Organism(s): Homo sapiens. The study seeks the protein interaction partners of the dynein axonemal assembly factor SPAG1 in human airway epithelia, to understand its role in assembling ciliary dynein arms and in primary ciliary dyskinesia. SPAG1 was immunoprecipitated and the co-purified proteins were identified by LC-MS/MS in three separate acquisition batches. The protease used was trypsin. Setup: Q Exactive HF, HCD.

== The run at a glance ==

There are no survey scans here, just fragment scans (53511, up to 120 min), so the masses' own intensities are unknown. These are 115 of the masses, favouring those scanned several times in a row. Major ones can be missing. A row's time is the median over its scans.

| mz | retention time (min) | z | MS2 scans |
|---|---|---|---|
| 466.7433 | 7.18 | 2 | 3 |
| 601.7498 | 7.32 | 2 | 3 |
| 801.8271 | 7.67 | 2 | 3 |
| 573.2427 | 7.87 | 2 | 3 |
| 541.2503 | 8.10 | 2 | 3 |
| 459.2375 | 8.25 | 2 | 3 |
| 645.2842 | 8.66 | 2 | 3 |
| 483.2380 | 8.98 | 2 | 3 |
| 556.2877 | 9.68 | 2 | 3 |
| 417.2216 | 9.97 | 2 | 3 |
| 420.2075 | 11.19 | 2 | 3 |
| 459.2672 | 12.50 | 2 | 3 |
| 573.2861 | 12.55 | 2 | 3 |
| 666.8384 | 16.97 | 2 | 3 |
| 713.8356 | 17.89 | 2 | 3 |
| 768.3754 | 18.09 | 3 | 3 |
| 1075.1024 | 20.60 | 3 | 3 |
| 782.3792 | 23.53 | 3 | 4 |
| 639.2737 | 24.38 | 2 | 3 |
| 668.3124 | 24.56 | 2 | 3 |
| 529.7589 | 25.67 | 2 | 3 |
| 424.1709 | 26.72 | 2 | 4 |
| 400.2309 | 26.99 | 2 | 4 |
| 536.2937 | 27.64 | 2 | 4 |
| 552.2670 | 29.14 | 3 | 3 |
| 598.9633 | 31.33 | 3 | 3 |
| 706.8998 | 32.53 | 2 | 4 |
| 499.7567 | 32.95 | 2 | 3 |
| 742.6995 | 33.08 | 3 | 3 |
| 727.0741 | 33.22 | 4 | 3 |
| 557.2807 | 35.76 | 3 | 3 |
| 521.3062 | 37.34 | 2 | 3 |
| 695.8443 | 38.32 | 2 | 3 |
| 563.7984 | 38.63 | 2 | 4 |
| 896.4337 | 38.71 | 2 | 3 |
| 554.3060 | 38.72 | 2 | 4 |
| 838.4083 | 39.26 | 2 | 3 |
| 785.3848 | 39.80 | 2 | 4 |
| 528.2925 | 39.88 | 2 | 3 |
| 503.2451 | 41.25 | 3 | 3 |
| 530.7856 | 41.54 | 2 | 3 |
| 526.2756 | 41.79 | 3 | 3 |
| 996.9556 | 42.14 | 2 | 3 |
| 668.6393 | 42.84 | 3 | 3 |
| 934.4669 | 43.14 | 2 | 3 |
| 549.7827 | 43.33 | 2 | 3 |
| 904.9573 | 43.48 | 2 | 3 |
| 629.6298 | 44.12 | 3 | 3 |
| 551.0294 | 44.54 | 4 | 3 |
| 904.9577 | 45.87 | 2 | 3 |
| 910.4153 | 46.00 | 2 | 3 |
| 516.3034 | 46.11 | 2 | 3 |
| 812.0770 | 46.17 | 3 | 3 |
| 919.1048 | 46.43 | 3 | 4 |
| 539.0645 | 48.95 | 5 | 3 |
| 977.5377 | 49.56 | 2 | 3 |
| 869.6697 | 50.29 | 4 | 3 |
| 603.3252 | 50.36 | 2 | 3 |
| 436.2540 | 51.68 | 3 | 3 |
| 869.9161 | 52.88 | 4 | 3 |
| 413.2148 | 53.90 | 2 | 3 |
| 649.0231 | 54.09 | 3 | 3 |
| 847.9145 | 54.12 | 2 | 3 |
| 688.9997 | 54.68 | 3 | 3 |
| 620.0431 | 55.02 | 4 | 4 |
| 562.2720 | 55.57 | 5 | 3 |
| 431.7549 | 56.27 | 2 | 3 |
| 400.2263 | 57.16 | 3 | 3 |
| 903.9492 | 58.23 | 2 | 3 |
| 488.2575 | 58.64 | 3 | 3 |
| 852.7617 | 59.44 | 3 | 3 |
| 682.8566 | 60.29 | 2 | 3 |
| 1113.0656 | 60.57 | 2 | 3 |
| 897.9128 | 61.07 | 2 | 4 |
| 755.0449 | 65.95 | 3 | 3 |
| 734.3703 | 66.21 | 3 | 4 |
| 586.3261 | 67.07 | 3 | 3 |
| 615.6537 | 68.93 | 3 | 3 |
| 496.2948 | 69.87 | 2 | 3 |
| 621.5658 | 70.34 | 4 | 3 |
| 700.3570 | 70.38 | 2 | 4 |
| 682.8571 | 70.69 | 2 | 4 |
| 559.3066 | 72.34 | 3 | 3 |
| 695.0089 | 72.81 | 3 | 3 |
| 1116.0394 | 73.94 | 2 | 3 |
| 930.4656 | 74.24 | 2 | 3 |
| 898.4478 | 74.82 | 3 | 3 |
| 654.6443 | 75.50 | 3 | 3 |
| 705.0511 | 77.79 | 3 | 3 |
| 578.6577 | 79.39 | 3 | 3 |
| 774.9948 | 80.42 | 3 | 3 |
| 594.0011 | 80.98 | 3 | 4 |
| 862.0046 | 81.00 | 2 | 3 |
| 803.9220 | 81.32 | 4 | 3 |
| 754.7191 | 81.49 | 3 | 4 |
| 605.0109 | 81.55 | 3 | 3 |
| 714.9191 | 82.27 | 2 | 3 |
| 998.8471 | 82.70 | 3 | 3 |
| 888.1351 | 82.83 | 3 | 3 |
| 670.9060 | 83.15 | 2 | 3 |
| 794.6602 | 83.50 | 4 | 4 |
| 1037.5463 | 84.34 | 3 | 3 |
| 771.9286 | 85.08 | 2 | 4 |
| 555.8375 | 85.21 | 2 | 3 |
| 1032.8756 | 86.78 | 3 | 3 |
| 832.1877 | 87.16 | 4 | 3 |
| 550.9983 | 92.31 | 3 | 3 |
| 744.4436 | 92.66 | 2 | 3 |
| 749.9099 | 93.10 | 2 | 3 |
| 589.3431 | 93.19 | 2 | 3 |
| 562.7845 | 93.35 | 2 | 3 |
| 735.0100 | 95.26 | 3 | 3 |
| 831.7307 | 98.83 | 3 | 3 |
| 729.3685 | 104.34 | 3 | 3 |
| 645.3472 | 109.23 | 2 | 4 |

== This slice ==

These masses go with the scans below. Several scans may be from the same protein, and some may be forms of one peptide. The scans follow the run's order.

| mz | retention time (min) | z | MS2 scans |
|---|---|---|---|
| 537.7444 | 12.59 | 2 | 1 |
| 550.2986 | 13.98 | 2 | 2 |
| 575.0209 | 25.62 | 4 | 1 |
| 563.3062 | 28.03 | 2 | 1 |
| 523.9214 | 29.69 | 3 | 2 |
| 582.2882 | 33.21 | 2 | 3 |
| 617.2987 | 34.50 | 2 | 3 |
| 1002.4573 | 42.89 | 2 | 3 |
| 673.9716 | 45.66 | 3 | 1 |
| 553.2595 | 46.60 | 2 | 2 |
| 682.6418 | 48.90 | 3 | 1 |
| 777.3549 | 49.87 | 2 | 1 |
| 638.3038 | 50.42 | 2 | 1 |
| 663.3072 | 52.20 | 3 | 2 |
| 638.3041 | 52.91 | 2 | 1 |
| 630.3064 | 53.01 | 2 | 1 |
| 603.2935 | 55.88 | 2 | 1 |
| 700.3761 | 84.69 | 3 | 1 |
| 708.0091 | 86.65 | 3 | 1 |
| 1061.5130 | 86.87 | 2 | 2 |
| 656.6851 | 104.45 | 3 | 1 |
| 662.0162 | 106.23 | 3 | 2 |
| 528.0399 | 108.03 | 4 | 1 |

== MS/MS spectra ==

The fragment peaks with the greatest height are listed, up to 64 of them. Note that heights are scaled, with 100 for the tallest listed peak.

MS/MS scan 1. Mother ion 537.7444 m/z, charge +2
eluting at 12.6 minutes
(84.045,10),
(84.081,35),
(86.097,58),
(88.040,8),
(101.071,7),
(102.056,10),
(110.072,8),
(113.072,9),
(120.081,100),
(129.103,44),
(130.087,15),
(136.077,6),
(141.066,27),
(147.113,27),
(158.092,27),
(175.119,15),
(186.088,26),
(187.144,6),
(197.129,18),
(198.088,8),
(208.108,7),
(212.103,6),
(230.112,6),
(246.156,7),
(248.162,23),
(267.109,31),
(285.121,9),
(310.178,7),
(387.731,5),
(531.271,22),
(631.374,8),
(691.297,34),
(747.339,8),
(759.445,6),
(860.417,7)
Fragment ions: y(1) (175.119), y(4) (531.271), y(5) (691.297), b(1) (84.045), b(2) (141.066), b(3) (198.088), b(4) (285.121), y(1)-NH3 (158.092), b(4)-H2O (267.109), a(2) (113.072)
Best match: (+26.02)-GGGSVC(+57.02)PVC(+57.02)R (probable, 85%); another sequence or form (outside chance, 15%)

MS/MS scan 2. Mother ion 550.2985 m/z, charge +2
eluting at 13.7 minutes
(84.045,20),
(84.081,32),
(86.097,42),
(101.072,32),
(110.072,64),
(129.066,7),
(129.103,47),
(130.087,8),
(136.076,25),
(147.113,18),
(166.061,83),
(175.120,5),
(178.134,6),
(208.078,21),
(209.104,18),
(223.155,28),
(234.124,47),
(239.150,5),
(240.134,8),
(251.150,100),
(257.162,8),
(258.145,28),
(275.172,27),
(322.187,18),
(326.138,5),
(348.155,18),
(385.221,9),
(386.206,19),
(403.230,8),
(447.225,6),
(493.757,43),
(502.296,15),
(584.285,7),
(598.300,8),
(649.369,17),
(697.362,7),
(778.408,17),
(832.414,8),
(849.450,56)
Fragment ions: y(1) (147.113), y(2) (275.172), y(3) (403.230), y(4) (502.296), y(5) (649.369), y(6) (778.408), y(7) (849.450), y(8) 2+ (493.757), b(2) (251.150), b(3) (322.187), b(5) (598.300), b(6) (697.362), y(1)-H2O (129.103), y(1)-NH3 (130.087), y(2)-H2O (257.162), y(2)-NH3 (258.145), y(3)-H2O (385.221), y(3)-NH3 (386.206), y(7)-NH3 (832.414), a(2) (223.155), internal-HA (209.104), internal-AEF (348.155), internal-AEFV (447.225), E-H2O immonium (84.045), K-NH3 immonium (84.081), L/I immonium (86.097), Q immonium (101.072), H immonium (110.072)
Best match: IHAEFVQQK (secure, 99%)

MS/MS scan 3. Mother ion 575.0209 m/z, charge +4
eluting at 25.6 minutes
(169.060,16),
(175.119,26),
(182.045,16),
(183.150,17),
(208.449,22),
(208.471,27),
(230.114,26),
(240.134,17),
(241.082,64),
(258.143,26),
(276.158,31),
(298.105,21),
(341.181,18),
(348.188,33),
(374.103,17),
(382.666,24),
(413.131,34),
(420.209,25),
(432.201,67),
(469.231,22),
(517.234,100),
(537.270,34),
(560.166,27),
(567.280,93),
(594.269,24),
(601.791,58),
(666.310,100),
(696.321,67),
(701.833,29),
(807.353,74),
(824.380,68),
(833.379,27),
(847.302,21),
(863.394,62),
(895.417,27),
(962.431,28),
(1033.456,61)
Fragment ions: y(2) (276.158), y(4) (567.280), y(5) (696.321), y(6) (824.380), y(7) (895.417), b(6) 2+ (382.666), b(7) (863.394), b(7) 2+ (432.201), b(9) 2+ (537.270), b(10) 2+ (601.791), b(11) 2+ (666.310), b(12) 2+ (701.833), y(2)-H2O (258.143), y(6)-NH3 (807.353), internal-PLEE (469.231)
Best match: HRDHAM(+15.99)VPLEEAAQEYQEK (secure, 99%)

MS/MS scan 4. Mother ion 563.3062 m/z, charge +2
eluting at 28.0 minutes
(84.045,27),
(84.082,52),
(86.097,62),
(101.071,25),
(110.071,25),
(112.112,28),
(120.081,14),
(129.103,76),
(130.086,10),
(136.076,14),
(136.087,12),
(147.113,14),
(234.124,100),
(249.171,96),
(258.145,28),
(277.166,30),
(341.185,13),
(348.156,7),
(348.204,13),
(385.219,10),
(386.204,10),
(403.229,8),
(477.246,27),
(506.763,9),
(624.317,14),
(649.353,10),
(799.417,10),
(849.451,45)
Against scan 2, the neutral mass is about 26.02 Da heavier. Recurring here: that scan's y(1), y(3) and y(7). Shifted by that mass: scan 2's b(2) to 277.166, b(3) to 348.204, b(5) to 624.317.
Fragment ions: y(1) (147.113), y(3) (403.229), y(7) (849.451), b(2) (277.166), b(3) (348.204), b(4) (477.246), b(5) (624.317), y(1)-H2O (129.103), y(1)-NH3 (130.086), y(2)-NH3 (258.145), y(3)-H2O (385.219), y(3)-NH3 (386.204), a(1) (112.112), a(2) (249.171), internal-AEF (348.156), E-H2O immonium (84.045), K-NH3 immonium (84.082), L/I immonium (86.097), Q immonium (101.071), H immonium (110.071), F immonium (120.081)
Best match: (+26.02)-IHAEFVQQK (favoured, 80%); another sequence or form (outside chance, 20%)

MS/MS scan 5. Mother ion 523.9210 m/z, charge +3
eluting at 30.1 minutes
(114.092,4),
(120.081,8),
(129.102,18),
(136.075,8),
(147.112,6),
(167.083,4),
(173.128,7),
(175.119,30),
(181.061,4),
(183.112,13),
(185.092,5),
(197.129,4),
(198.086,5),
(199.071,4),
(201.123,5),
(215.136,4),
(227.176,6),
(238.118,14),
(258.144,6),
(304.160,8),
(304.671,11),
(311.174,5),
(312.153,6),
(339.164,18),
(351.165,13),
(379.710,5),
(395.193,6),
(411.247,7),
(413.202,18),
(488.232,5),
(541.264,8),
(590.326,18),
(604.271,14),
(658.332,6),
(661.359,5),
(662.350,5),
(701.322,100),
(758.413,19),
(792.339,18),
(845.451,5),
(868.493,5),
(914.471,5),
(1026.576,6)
Fragment ions: y(1) (175.119), y(2) (304.160), y(5) (604.271), y(6) (701.322), y(6) 2+ (351.165), b(2) (197.129), b(3) (312.153), b(4) (413.202), b(5) (541.264), b(4)-H2O (395.193), internal-SI-CO (173.128), internal-SI-H2O (183.112), internal-SI (201.123)
Best match: (+26.02)-LGDTQQSIPGNEER (probable, 85%); another sequence or form (outside chance, 15%)

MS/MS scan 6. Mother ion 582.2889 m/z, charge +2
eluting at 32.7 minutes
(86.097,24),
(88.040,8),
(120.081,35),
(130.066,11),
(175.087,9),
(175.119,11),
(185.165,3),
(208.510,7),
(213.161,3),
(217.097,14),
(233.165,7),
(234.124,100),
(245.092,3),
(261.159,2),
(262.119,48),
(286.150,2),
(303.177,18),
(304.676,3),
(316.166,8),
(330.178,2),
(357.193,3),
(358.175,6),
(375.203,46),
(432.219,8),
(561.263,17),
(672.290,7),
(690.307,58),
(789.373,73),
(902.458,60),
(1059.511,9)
Fragment ions: y(1) (175.119), y(2) (303.177), y(3) (432.219), y(4) (561.263), y(5) (690.307), y(6) (789.373), y(7) (902.458), b(2) (262.119), b(3) (375.203), y(2)-NH3 (286.150), y(5)-H2O (672.290), b(2)-NH3 (245.092), b(3)-H2O (357.193), b(3)-NH3 (358.175), a(2) (234.124), internal-LV-CO (185.165), internal-LV (213.161), internal-FL-CO (233.165), internal-FL (261.159), L/I immonium (86.097), F immonium (120.081)
Best match: NFLVEEEQR (secure, 99%)

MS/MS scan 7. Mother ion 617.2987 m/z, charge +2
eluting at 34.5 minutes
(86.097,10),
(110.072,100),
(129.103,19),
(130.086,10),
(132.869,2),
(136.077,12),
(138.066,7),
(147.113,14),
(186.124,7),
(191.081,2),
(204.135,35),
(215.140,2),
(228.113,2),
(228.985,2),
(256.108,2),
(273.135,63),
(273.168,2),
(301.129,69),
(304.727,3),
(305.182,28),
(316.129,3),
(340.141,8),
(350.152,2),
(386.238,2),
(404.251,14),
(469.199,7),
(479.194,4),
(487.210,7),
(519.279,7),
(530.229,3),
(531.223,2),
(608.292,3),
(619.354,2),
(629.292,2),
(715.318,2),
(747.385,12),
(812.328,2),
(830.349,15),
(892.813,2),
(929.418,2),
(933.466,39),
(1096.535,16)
Fragment ions: y(1) (147.113), y(2) (204.135), y(3) (305.182), y(4) (404.251), y(5) (519.279), y(7) (747.385), y(8) (933.466), y(9) (1096.535), b(2) (301.129), b(3) (487.210), b(5) (715.318), b(6) (830.349), b(7) (929.418), y(1)-H2O (129.103), y(1)-NH3 (130.086), y(2)-H2O (186.124), y(4)-H2O (386.238), b(3)-H2O (469.199), a(2) (273.135), prec-H2O 2+ (608.292), internal-WE (316.129), internal-YW (350.152), internal-YWE (479.194), internal-WEVD (530.229), H immonium (110.072), Y immonium (136.077)
Best match: HYWEVDVTGK (secure, 99%)

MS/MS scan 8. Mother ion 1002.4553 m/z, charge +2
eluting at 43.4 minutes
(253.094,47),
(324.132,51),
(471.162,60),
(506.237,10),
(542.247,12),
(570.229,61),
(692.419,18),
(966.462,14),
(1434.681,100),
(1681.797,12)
Fragment ions: y(8) (966.462), y(12) (1434.681), b(2) (253.094), b(3) (324.132), b(4) (471.162), b(5) (570.229), b(5)-CH4SO (506.237)
Best match: DHAM(+15.99)VPLEEAAQEYQEK (probable, 90%)

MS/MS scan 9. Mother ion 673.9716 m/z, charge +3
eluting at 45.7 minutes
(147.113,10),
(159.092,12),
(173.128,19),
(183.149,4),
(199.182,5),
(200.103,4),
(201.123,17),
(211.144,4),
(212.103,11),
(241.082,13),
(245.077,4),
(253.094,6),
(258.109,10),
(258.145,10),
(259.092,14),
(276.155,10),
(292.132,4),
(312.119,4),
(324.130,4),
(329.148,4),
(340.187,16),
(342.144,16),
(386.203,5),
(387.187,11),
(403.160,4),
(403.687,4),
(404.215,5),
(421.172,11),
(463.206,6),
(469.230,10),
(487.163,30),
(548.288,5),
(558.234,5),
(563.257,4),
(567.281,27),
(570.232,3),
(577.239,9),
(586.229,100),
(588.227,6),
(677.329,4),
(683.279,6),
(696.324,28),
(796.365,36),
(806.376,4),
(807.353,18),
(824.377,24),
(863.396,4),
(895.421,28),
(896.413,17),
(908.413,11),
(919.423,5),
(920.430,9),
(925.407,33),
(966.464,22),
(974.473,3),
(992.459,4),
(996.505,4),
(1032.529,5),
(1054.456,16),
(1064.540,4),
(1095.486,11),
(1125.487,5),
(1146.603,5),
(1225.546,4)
Compared with scan 8, the neutral mass is about 16.00 Da heavier. Recurring here: that scan's b(2), b(3) and y(8). Moved by the same mass: that scan's b(4) to 487.163, b(5) to 586.229.
Fragment ions: y(1) (147.113), y(2) (276.155), y(3) (404.215), y(4) (567.281), y(5) (696.324), y(6) (824.377), y(7) (895.421), y(8) (966.464), y(9) (1095.486), b(2) (253.094), b(3) (324.130), b(4) (487.163), b(5) (586.229), b(6) (683.279), b(6) 2+ (342.144), b(7) (796.365), b(8) (925.407), b(8) 2+ (463.206), b(9) (1054.456), b(10) (1125.487), b(10) 2+ (563.257), y(2)-H2O (258.145), y(3)-H2O (386.203), y(3)-NH3 (387.187), y(6)-H2O (806.376), y(6)-NH3 (807.353), y(6)-H2O 2+ (403.687), a(5) (558.234), internal-PL-CO (183.149), internal-AQ (200.103), internal-PL (211.144), internal-EE-H2O (241.082), internal-QE (258.109), internal-EE (259.092), internal-YQ (292.132), internal-AQE (329.148), internal-PLE (340.187), internal-QEY-H2O (403.160), internal-QEY (421.172), internal-PLEE (469.230)
Best match: DHAM(+31.99)VPLEEAAQEYQEK (probable, 90%)

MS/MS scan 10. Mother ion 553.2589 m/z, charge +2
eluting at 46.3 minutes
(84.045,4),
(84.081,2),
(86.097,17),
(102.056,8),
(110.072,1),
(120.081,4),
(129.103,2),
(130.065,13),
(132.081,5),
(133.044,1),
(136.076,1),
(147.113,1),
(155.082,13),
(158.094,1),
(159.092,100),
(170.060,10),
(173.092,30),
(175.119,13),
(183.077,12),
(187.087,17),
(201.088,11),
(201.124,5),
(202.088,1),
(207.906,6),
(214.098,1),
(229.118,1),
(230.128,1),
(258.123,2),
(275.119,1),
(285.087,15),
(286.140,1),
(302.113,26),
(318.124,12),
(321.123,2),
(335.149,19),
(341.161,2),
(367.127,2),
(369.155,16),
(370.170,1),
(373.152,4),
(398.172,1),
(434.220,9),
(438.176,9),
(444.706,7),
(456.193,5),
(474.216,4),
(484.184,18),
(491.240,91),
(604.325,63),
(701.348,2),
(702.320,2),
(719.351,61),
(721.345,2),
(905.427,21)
Fragment ions: y(1) (175.119), y(2) (335.149), y(3) (434.220), y(4) (491.240), y(5) (604.325), y(6) (719.351), y(7) (905.427), b(2) (201.088), y(1)-NH3 (158.094), y(2)-NH3 (318.124), y(4)-NH3 (474.216), y(6)-H2O (701.348), y(6)-NH3 (702.320), y(7)-NH3 2+ (444.706), b(2)-H2O (183.077), b(3)-H2O (369.155), b(4)-H2O (484.184), a(1) (102.056), a(2) (173.092), internal-DL-CO (201.124), internal-DL (229.118), internal-AW-CO (230.128), internal-AW (258.123), internal-DLG (286.140), internal-WD (302.113), internal-AWD (373.152), E-H2O immonium (84.045), L/I immonium (86.097), C(cam) immonium (133.044), W immonium (159.092)
Best match: EAWDLGVC(+57.02)R (secure, 99%)

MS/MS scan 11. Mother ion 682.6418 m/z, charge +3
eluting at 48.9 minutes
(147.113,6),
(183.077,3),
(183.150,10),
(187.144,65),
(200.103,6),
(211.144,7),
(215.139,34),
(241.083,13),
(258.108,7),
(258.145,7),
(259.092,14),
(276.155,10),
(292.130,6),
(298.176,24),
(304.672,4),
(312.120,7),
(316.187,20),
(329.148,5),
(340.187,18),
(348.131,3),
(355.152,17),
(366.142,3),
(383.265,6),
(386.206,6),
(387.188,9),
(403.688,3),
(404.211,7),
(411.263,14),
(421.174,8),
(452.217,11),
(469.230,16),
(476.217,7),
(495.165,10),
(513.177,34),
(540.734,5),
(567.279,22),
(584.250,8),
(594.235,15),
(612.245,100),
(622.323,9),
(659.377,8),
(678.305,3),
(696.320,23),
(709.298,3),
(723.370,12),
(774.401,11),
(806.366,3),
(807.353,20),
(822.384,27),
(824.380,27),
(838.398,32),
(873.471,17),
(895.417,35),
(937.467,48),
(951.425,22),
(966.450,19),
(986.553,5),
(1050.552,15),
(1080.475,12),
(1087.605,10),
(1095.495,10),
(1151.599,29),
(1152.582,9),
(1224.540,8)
Relative to scan 8, the neutral mass is about 42.01 Da heavier. Recurring here: scan 8's y(8). Moved by the same mass: scan 8's b(3) to 366.142, b(4) to 513.177, b(5) to 612.245.
Fragment ions: y(1) (147.113), y(2) (276.155), y(3) (404.211), y(4) (567.279), y(5) (696.320), y(6) (824.380), y(7) (895.417), y(8) (966.450), y(9) (1095.495), y(10) (1224.540), b(3) (366.142), b(4) (513.177), b(5) (612.245), b(6) (709.298), b(6) 2+ (355.152), b(7) (822.384), b(8) (951.425), b(8) 2+ (476.217), b(9) (1080.475), b(9) 2+ (540.734), y(2)-H2O (258.145), y(3)-H2O (386.206), y(3)-NH3 (387.188), y(5)-H2O (678.305), y(6)-H2O (806.366), y(6)-NH3 (807.353), y(6)-H2O 2+ (403.688), b(3)-H2O (348.131), b(4)-H2O (495.165), b(5)-H2O (594.235), a(5) (584.250), internal-PL-CO (183.150), internal-AQ (200.103), internal-PL (211.144), internal-EE-H2O (241.083), internal-QE (258.108), internal-EE (259.092), internal-YQ (292.130), internal-AQE (329.148), internal-PLE (340.187), internal-QEY (421.174), internal-PLEE (469.230)
Best match: (+42.01)-DHAM(+15.99)VPLEEAAQEYQEK (favoured, 70%); another sequence or form (outside chance, 30%)

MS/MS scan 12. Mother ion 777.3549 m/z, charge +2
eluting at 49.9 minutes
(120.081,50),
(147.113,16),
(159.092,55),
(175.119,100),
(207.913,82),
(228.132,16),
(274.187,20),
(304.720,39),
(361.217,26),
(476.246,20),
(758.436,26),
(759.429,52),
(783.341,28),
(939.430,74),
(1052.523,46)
Relative to scan 10, this peptide measures about 448.19 Da heavier. Recurring here: scan 10's y(1). Moved by the same mass: that scan's y(2) to 783.341 (y(6) here), y(4) to 939.430 (y(8) here), y(5) to 1052.523 (y(9) here).
Fragment ions: y(1) (175.119), y(2) (274.187), y(3) (361.217), y(4) (476.246), y(6) (783.341), y(8) (939.430), y(9) (1052.523), W immonium (159.092)
Best match: EAWDLGVC(+47.98)RDSVR (probable, 85%); another sequence or form (outside chance, 15%)

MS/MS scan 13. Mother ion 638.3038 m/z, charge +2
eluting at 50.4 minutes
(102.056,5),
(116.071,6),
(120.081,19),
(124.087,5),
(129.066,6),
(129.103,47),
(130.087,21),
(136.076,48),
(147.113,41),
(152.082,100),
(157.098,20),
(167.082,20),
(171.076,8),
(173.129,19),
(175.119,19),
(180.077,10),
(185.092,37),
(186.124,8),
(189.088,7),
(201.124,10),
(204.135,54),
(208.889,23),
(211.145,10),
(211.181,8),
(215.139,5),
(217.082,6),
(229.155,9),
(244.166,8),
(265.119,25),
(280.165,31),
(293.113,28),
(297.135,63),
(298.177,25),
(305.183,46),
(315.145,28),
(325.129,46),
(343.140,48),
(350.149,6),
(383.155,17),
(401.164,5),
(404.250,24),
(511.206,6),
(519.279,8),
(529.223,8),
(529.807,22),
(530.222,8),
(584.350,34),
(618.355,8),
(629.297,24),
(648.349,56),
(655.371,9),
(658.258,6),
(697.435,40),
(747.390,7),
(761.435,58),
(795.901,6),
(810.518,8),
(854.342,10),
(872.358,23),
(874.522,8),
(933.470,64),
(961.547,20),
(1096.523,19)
Relative to scan 7, this peptide measures about 42.01 Da heavier. Shared peaks include that scan's y(1), y(2), y(3), y(4), y(5), y(7), y(8) and y(9). Shifted by that mass: scan 7's b(2) to 343.140, b(3) to 529.223, b(6) to 872.358.
Fragment ions: y(1) (147.113), y(2) (204.135), y(3) (305.183), y(4) (404.250), y(5) (519.279), y(7) (747.390), y(8) (933.470), y(9) (1096.523), b(1) (180.077), b(2) (343.140), b(3) (529.223), b(4) (658.258), b(6) (872.358), y(1)-H2O (129.103), y(1)-NH3 (130.087), y(2)-H2O (186.124), b(2)-H2O (325.129), b(3)-H2O (511.206), b(6)-H2O (854.342), a(1) (152.082), a(2) (315.145), prec-H2O 2+ (629.297), internal-VT-CO (173.129), internal-VT (201.124), internal-YW (350.149), internal-WEVD (530.222), E immonium (102.056), Y immonium (136.076)
Best match: (+42.01)-HYWEVDVTGK (probable, 90%)

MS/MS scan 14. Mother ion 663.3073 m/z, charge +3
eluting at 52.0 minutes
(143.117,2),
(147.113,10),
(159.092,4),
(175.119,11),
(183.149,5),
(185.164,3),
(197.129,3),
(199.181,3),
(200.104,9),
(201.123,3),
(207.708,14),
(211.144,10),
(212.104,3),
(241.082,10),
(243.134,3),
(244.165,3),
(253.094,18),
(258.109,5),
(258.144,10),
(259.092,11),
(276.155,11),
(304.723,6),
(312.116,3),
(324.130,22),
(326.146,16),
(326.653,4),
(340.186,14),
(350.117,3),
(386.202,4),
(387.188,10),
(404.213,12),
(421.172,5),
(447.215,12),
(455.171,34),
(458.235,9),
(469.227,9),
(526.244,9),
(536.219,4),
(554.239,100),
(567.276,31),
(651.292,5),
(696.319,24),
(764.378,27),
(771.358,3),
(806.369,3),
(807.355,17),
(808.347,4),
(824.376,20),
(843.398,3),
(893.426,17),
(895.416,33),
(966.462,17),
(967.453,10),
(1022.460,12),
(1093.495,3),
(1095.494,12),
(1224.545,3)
Compared with scan 8, the neutral mass is about 16.00 Da lighter. The peaks in common include scan 8's b(2), b(3) and y(8). Shifted by that mass: that scan's b(4) to 455.171, b(5) to 554.239.
Fragment ions: y(1) (147.113), y(2) (276.155), y(3) (404.213), y(4) (567.276), y(5) (696.319), y(6) (824.376), y(7) (895.416), y(8) (966.462), y(9) (1095.494), y(10) (1224.545), b(2) (253.094), b(3) (324.130), b(4) (455.171), b(5) (554.239), b(6) (651.292), b(6) 2+ (326.146), b(7) (764.378), b(8) (893.426), b(8) 2+ (447.215), b(9) (1022.460), b(10) (1093.495), y(2)-H2O (258.144), y(3)-H2O (386.202), y(3)-NH3 (387.188), y(6)-H2O (806.369), y(6)-NH3 (807.355), b(5)-H2O (536.219), a(5) (526.244), internal-PL-CO (183.149), internal-VP (197.129), internal-AQ (200.104), internal-PL (211.144), internal-EE-H2O (241.082), internal-LE (243.134), internal-QE (258.109), internal-EE (259.092), internal-PLE (340.186), internal-QEY (421.172), internal-PLEE (469.227)
Best match: DHAMVPLEEAAQEYQEK (secure, 99%)

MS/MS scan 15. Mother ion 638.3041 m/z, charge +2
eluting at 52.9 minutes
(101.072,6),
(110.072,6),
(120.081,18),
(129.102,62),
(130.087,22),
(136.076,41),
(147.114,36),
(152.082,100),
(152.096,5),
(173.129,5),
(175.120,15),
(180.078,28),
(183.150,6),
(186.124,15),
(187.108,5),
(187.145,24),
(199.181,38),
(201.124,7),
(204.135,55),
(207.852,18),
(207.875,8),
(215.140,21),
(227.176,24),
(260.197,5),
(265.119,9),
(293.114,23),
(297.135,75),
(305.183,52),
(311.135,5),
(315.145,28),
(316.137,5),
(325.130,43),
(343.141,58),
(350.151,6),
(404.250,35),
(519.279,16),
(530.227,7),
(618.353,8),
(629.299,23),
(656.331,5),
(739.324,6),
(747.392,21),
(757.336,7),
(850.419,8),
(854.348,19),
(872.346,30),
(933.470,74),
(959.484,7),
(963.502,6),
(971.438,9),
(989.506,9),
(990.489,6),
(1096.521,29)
Same precursor as scan 13, but 2 min later. Recurring here: scan 13's b(2), y(1), y(2), y(3), y(4), y(5), y(7) and y(8).
Fragment ions: y(1) (147.114), y(2) (204.135), y(3) (305.183), y(4) (404.250), y(5) (519.279), y(6) (618.353), y(7) (747.392), y(8) (933.470), b(1) (180.078), b(2) (343.141), b(5) (757.336), b(7) (971.438), y(1)-H2O (129.102), y(1)-NH3 (130.087), y(2)-H2O (186.124), y(2)-NH3 (187.108), b(2)-H2O (325.130), b(5)-H2O (739.324), b(6)-H2O (854.348), a(1) (152.082), a(2) (315.145), prec-H2O 2+ (629.299), internal-VT-CO (173.129), internal-VT (201.124), internal-YW (350.151), internal-WEVD (530.227), H immonium (110.072), Y immonium (136.076)
Best match: (+42.01)-HYWEVDVTGK (probable, 90%)

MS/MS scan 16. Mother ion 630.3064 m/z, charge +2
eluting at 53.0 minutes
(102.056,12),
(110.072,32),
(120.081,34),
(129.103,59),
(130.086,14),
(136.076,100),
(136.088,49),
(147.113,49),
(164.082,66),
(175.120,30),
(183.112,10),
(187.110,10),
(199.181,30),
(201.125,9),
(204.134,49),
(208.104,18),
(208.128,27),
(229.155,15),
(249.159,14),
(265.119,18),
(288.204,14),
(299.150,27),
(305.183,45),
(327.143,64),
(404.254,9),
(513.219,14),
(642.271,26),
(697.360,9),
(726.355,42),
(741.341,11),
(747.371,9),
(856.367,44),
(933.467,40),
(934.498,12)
Against scan 7, this peptide measures about 26.02 Da heavier. The peaks in common include scan 7's y(1), y(2), y(3), y(4) and y(8). Moved by the same mass: that scan's b(2) to 327.143, b(3) to 513.219, b(5) to 741.341, b(6) to 856.367.
Fragment ions: y(1) (147.113), y(2) (204.134), y(3) (305.183), y(4) (404.254), y(8) (933.467), b(1) (164.082), b(2) (327.143), b(3) (513.219), b(4) (642.271), b(5) (741.341), b(6) (856.367), y(1)-H2O (129.103), y(1)-NH3 (130.086), y(2)-NH3 (187.110), a(1) (136.088), a(2) (299.150), internal-VT-H2O (183.112), internal-VT (201.125), E immonium (102.056), H immonium (110.072), Y immonium (136.076)
Best match: (+26.02)-HYWEVDVTGK (probable, 85%); another sequence or form (outside chance, 15%)

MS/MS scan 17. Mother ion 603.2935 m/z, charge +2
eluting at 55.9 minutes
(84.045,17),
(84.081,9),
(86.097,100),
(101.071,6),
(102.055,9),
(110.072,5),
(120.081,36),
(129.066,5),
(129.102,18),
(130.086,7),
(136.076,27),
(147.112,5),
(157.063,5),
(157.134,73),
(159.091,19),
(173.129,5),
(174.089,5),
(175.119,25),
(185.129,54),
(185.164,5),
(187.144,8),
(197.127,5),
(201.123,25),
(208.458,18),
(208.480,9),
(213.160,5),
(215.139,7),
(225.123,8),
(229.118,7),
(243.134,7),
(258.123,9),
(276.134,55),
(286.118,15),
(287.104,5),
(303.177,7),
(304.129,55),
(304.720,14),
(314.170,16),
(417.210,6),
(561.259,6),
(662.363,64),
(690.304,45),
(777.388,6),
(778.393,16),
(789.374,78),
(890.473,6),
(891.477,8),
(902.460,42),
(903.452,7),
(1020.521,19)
Compared with scan 6, the neutral mass is about 42.01 Da heavier. Recurring here: scan 6's y(1), y(2), y(4), y(5), y(6) and y(7). Moved by the same mass: that scan's b(2) to 304.129, b(3) to 417.210.
Fragment ions: y(1) (175.119), y(2) (303.177), y(4) (561.259), y(5) (690.304), y(6) (789.374), y(7) (902.460), b(1) (157.063), b(2) (304.129), b(3) (417.210), b(2)-H2O (286.118), b(2)-NH3 (287.104), a(1) (129.066), a(2) (276.134), internal-LV-CO (185.164), internal-VE-CO (201.123), internal-LV (213.160), internal-VE (229.118), E-H2O immonium (84.045), L/I immonium (86.097), Q immonium (101.071), E immonium (102.055), F immonium (120.081)
Best match: (+42.01)-NFLVEEEQR (uncertain, 60%); another sequence or form (uncertain, 40%)

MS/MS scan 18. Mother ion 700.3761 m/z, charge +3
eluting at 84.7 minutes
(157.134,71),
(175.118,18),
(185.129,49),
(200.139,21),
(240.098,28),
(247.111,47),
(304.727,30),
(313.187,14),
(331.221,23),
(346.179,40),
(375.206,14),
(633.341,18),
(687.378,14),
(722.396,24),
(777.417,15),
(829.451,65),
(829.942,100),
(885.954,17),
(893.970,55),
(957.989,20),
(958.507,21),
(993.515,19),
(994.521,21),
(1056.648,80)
Fragment ions: y(1) (175.118), y(2) (331.221), y(12) 2+ (722.396), y(14) 2+ (829.942), y(15) 2+ (893.970), y(16) 2+ (957.989), y(17) 2+ (993.515), b(2) (185.129), b(3) (313.187), y(13)-H2O 2+ (777.417), a(2) (157.134)
Best match: LAQQSQALQ(+0.98)ELISELDRR (favoured, 70%); another sequence or form (outside chance, 30%)

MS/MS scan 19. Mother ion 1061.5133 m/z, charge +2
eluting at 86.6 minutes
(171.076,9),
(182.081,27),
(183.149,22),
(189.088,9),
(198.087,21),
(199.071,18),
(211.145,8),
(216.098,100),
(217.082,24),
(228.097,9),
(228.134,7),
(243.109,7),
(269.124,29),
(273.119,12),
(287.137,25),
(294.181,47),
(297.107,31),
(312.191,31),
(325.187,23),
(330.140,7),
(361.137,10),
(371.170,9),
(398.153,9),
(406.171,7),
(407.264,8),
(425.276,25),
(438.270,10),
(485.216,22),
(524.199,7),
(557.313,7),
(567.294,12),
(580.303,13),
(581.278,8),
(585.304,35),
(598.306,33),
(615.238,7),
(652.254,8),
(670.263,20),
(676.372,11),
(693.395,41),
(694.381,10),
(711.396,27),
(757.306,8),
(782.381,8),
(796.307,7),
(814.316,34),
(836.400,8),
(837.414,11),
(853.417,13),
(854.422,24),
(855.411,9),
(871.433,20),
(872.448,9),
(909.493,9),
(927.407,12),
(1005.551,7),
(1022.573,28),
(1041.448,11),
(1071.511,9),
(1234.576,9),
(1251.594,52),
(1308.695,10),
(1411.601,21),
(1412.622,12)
Fragment ions: y(1) (182.081), y(2) (297.107), y(3) (398.153), y(6) (670.263), y(7) (757.306), y(8) (814.316), y(9) (927.407), y(10) (1041.448), y(12) (1251.594), y(13) (1411.601), b(2) (216.098), b(3) (287.137), b(7) (711.396), b(8) (871.433), b(12) (1308.695), y(5)-H2O (524.199), y(6)-H2O (652.254), y(8)-H2O (796.307), y(12)-NH3 (1234.576), b(2)-H2O (198.087), b(2)-NH3 (199.071), b(3)-H2O (269.124), b(6)-H2O (580.303), b(7)-H2O (693.395), b(7)-NH3 (694.381), b(8)-H2O (853.417), b(8)-NH3 (854.422), internal-ST-H2O (171.076), internal-PL-CO (183.149), internal-ST (189.088), internal-PL (211.145), internal-TD (217.082), internal-LN (228.134), internal-GSQ (273.119), internal-PLT-H2O (294.181), internal-PLT (312.191), internal-PLN (325.187), internal-GSQG (330.140), internal-GSTD (361.137), internal-PLTL (425.276), internal-PLNI (438.270), internal-C(+57.02)PLN (485.216), internal-PLTLC(+57.02) (585.304)
Best match: NTAPLTLC(+57.02)PLNIGSQGSTDY (secure, 99%)

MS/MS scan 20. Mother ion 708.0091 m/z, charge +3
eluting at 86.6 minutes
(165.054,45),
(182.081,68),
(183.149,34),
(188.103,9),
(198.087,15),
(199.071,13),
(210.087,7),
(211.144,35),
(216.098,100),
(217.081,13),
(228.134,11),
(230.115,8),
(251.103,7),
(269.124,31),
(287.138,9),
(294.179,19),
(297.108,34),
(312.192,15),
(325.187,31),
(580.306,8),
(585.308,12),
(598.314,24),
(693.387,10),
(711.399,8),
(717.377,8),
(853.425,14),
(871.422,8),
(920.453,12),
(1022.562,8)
The same neutral mass as scan 19, at another charge and at about the same time. Shared peaks include scan 19's b(2), b(3), b(7), b(8), y(1) and y(2).
Fragment ions: y(1) (182.081), y(2) (297.108), b(2) (216.098), b(3) (287.138), b(6) (598.314), b(7) (711.399), b(8) (871.422), b(2)-H2O (198.087), b(2)-NH3 (199.071), b(3)-H2O (269.124), b(6)-H2O (580.306), b(7)-H2O (693.387), b(8)-H2O (853.425), a(2) (188.103), internal-PL-CO (183.149), internal-PL (211.144), internal-TD (217.081), internal-LN (228.134), internal-PLT-H2O (294.179), internal-PLT (312.192), internal-PLN (325.187), internal-PLTLC(+57.02) (585.308)
Best match: NTAPLTLC(+57.02)PLNIGSQGSTDY (probable, 90%)

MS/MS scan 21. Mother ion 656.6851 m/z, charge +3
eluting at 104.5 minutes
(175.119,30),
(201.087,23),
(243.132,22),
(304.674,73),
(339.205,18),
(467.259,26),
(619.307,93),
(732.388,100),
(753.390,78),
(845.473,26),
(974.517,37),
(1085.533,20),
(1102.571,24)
Fragment ions: y(1) (175.119), y(5) (619.307), y(6) (732.388), y(7) (845.473), y(8) (974.517), y(9) (1102.571), b(3) (339.205), b(4) (467.259), b(7) (753.390), internal-EL (243.132)
Best match: (+26.02)-LAQQSQALQELISELDR (probable, 85%); another sequence or form (outside chance, 15%)

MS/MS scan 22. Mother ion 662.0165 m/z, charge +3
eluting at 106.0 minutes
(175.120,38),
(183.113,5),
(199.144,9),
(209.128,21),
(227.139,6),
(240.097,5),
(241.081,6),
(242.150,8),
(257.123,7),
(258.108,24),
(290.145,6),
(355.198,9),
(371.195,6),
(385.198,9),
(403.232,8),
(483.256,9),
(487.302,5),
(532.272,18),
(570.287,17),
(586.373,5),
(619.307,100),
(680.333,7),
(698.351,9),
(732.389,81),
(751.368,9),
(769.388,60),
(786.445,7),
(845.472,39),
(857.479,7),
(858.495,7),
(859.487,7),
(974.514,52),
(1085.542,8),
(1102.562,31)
Relative to scan 21, the neutral mass is about 15.99 Da heavier. The peaks in common include scan 21's y(1), y(5), y(6), y(7), y(8) and y(9). Shifted by that mass: that scan's b(3) to 355.198, b(4) to 483.256, b(7) to 769.388.
Fragment ions: y(1) (175.120), y(2) (290.145), y(3) (403.232), y(4) (532.272), y(5) (619.307), y(6) (732.389), y(7) (845.472), y(8) (974.514), y(9) (1102.562), b(2) (227.139), b(3) (355.198), b(4) (483.256), b(5) (570.287), b(6) (698.351), b(7) (769.388), y(9)-NH3 (1085.542), b(2)-H2O (209.128), b(6)-H2O (680.333), b(7)-H2O (751.368), a(2) (199.144), internal-QE-H2O (240.097), internal-LQ (242.150), internal-QQ (257.123), internal-QE (258.108), internal-LQE (371.195)
Best match: (+42.01)-LAQQSQALQELISELDR (probable, 85%); another sequence or form (outside chance, 15%)

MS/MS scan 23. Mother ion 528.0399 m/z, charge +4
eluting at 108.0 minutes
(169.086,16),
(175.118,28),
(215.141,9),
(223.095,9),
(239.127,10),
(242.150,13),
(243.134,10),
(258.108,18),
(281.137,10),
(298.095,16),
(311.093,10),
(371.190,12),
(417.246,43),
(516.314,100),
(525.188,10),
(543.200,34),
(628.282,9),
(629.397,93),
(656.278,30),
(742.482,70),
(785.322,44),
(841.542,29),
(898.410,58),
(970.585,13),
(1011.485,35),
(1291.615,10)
Fragment ions: y(1) (175.118), y(3) (417.246), y(4) (516.314), y(5) (629.397), y(6) (742.482), y(7) (841.542), y(8) (970.585), b(2) (298.095), b(5) (543.200), b(6) (656.278), b(7) (785.322), b(8) (898.410), b(9) (1011.485), b(5)-H2O (525.188), a(6) (628.282), internal-LQ (242.150), internal-LE (243.134), internal-QE (258.108), internal-LQE (371.190)
Best match: C(+57.02)HSSALELLQEVIIVLER (secure, 99%)

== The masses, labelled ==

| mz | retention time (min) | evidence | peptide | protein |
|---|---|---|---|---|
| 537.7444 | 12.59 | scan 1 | (+26.02)-GGGSVC(+57.02)PVC(+57.02)R | TRIM21 |
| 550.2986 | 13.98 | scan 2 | IHAEFVQQK | TRIM21 |
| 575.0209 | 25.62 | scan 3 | HRDHAM(+15.99)VPLEEAAQEYQEK | TRIM21 |
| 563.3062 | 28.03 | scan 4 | (+26.02)-IHAEFVQQK (uncertain) | TRIM21, if the peptide is right |
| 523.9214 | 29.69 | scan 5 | (+26.02)-LGDTQQSIPGNEER | TRIM21 |
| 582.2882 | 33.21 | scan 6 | NFLVEEEQR | TRIM21 |
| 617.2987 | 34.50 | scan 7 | HYWEVDVTGK | TRIM21 |
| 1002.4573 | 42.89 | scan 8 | DHAM(+15.99)VPLEEAAQEYQEK | TRIM21 |
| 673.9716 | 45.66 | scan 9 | DHAM(+31.99)VPLEEAAQEYQEK | TRIM21 |
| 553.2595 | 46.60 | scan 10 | EAWDLGVC(+57.02)R | TRIM21 |
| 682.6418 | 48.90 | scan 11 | (+42.01)-DHAM(+15.99)VPLEEAAQEYQEK (uncertain) | TRIM21, if the peptide is right |
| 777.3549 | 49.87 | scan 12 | EAWDLGVC(+47.98)RDSVR | TRIM21 |
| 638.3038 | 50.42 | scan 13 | (+42.01)-HYWEVDVTGK | TRIM21 |
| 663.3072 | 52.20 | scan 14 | DHAMVPLEEAAQEYQEK | TRIM21 |
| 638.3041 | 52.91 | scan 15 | (+42.01)-HYWEVDVTGK | TRIM21 |
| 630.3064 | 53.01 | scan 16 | (+26.02)-HYWEVDVTGK | TRIM21 |
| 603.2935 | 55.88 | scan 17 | (+42.01)-NFLVEEEQR (uncertain) | TRIM21, if the peptide is right |
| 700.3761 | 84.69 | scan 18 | LAQQSQALQ(+0.98)ELISELDRR (uncertain) | TRIM21, if the peptide is right |
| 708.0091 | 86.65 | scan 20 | NTAPLTLC(+57.02)PLNIGSQGSTDY | TRIM21 |
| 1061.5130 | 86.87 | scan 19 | NTAPLTLC(+57.02)PLNIGSQGSTDY | TRIM21 |
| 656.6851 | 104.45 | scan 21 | (+26.02)-LAQQSQALQELISELDR | TRIM21 |
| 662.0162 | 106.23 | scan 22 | (+42.01)-LAQQSQALQELISELDR | TRIM21 |
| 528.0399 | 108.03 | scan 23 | C(+57.02)HSSALELLQEVIIVLER | TRIM21 |

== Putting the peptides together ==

- Scans 1, 2, 3, 5, 6, 7, 8, 9, 10, 12, 13, 14, 15, 16, 19, 20, 21, 22 and 23: 12 peptides of E3 ubiquitin-protein ligase TRIM21 (TRIM21, P19474). These scans cover residues 46-55, 120-138, 178-195, 218-234, 236-253, 311-324, 342-364 and 456-475 of its 475 residues. Scans 4, 11, 17 and 18 may belong here too.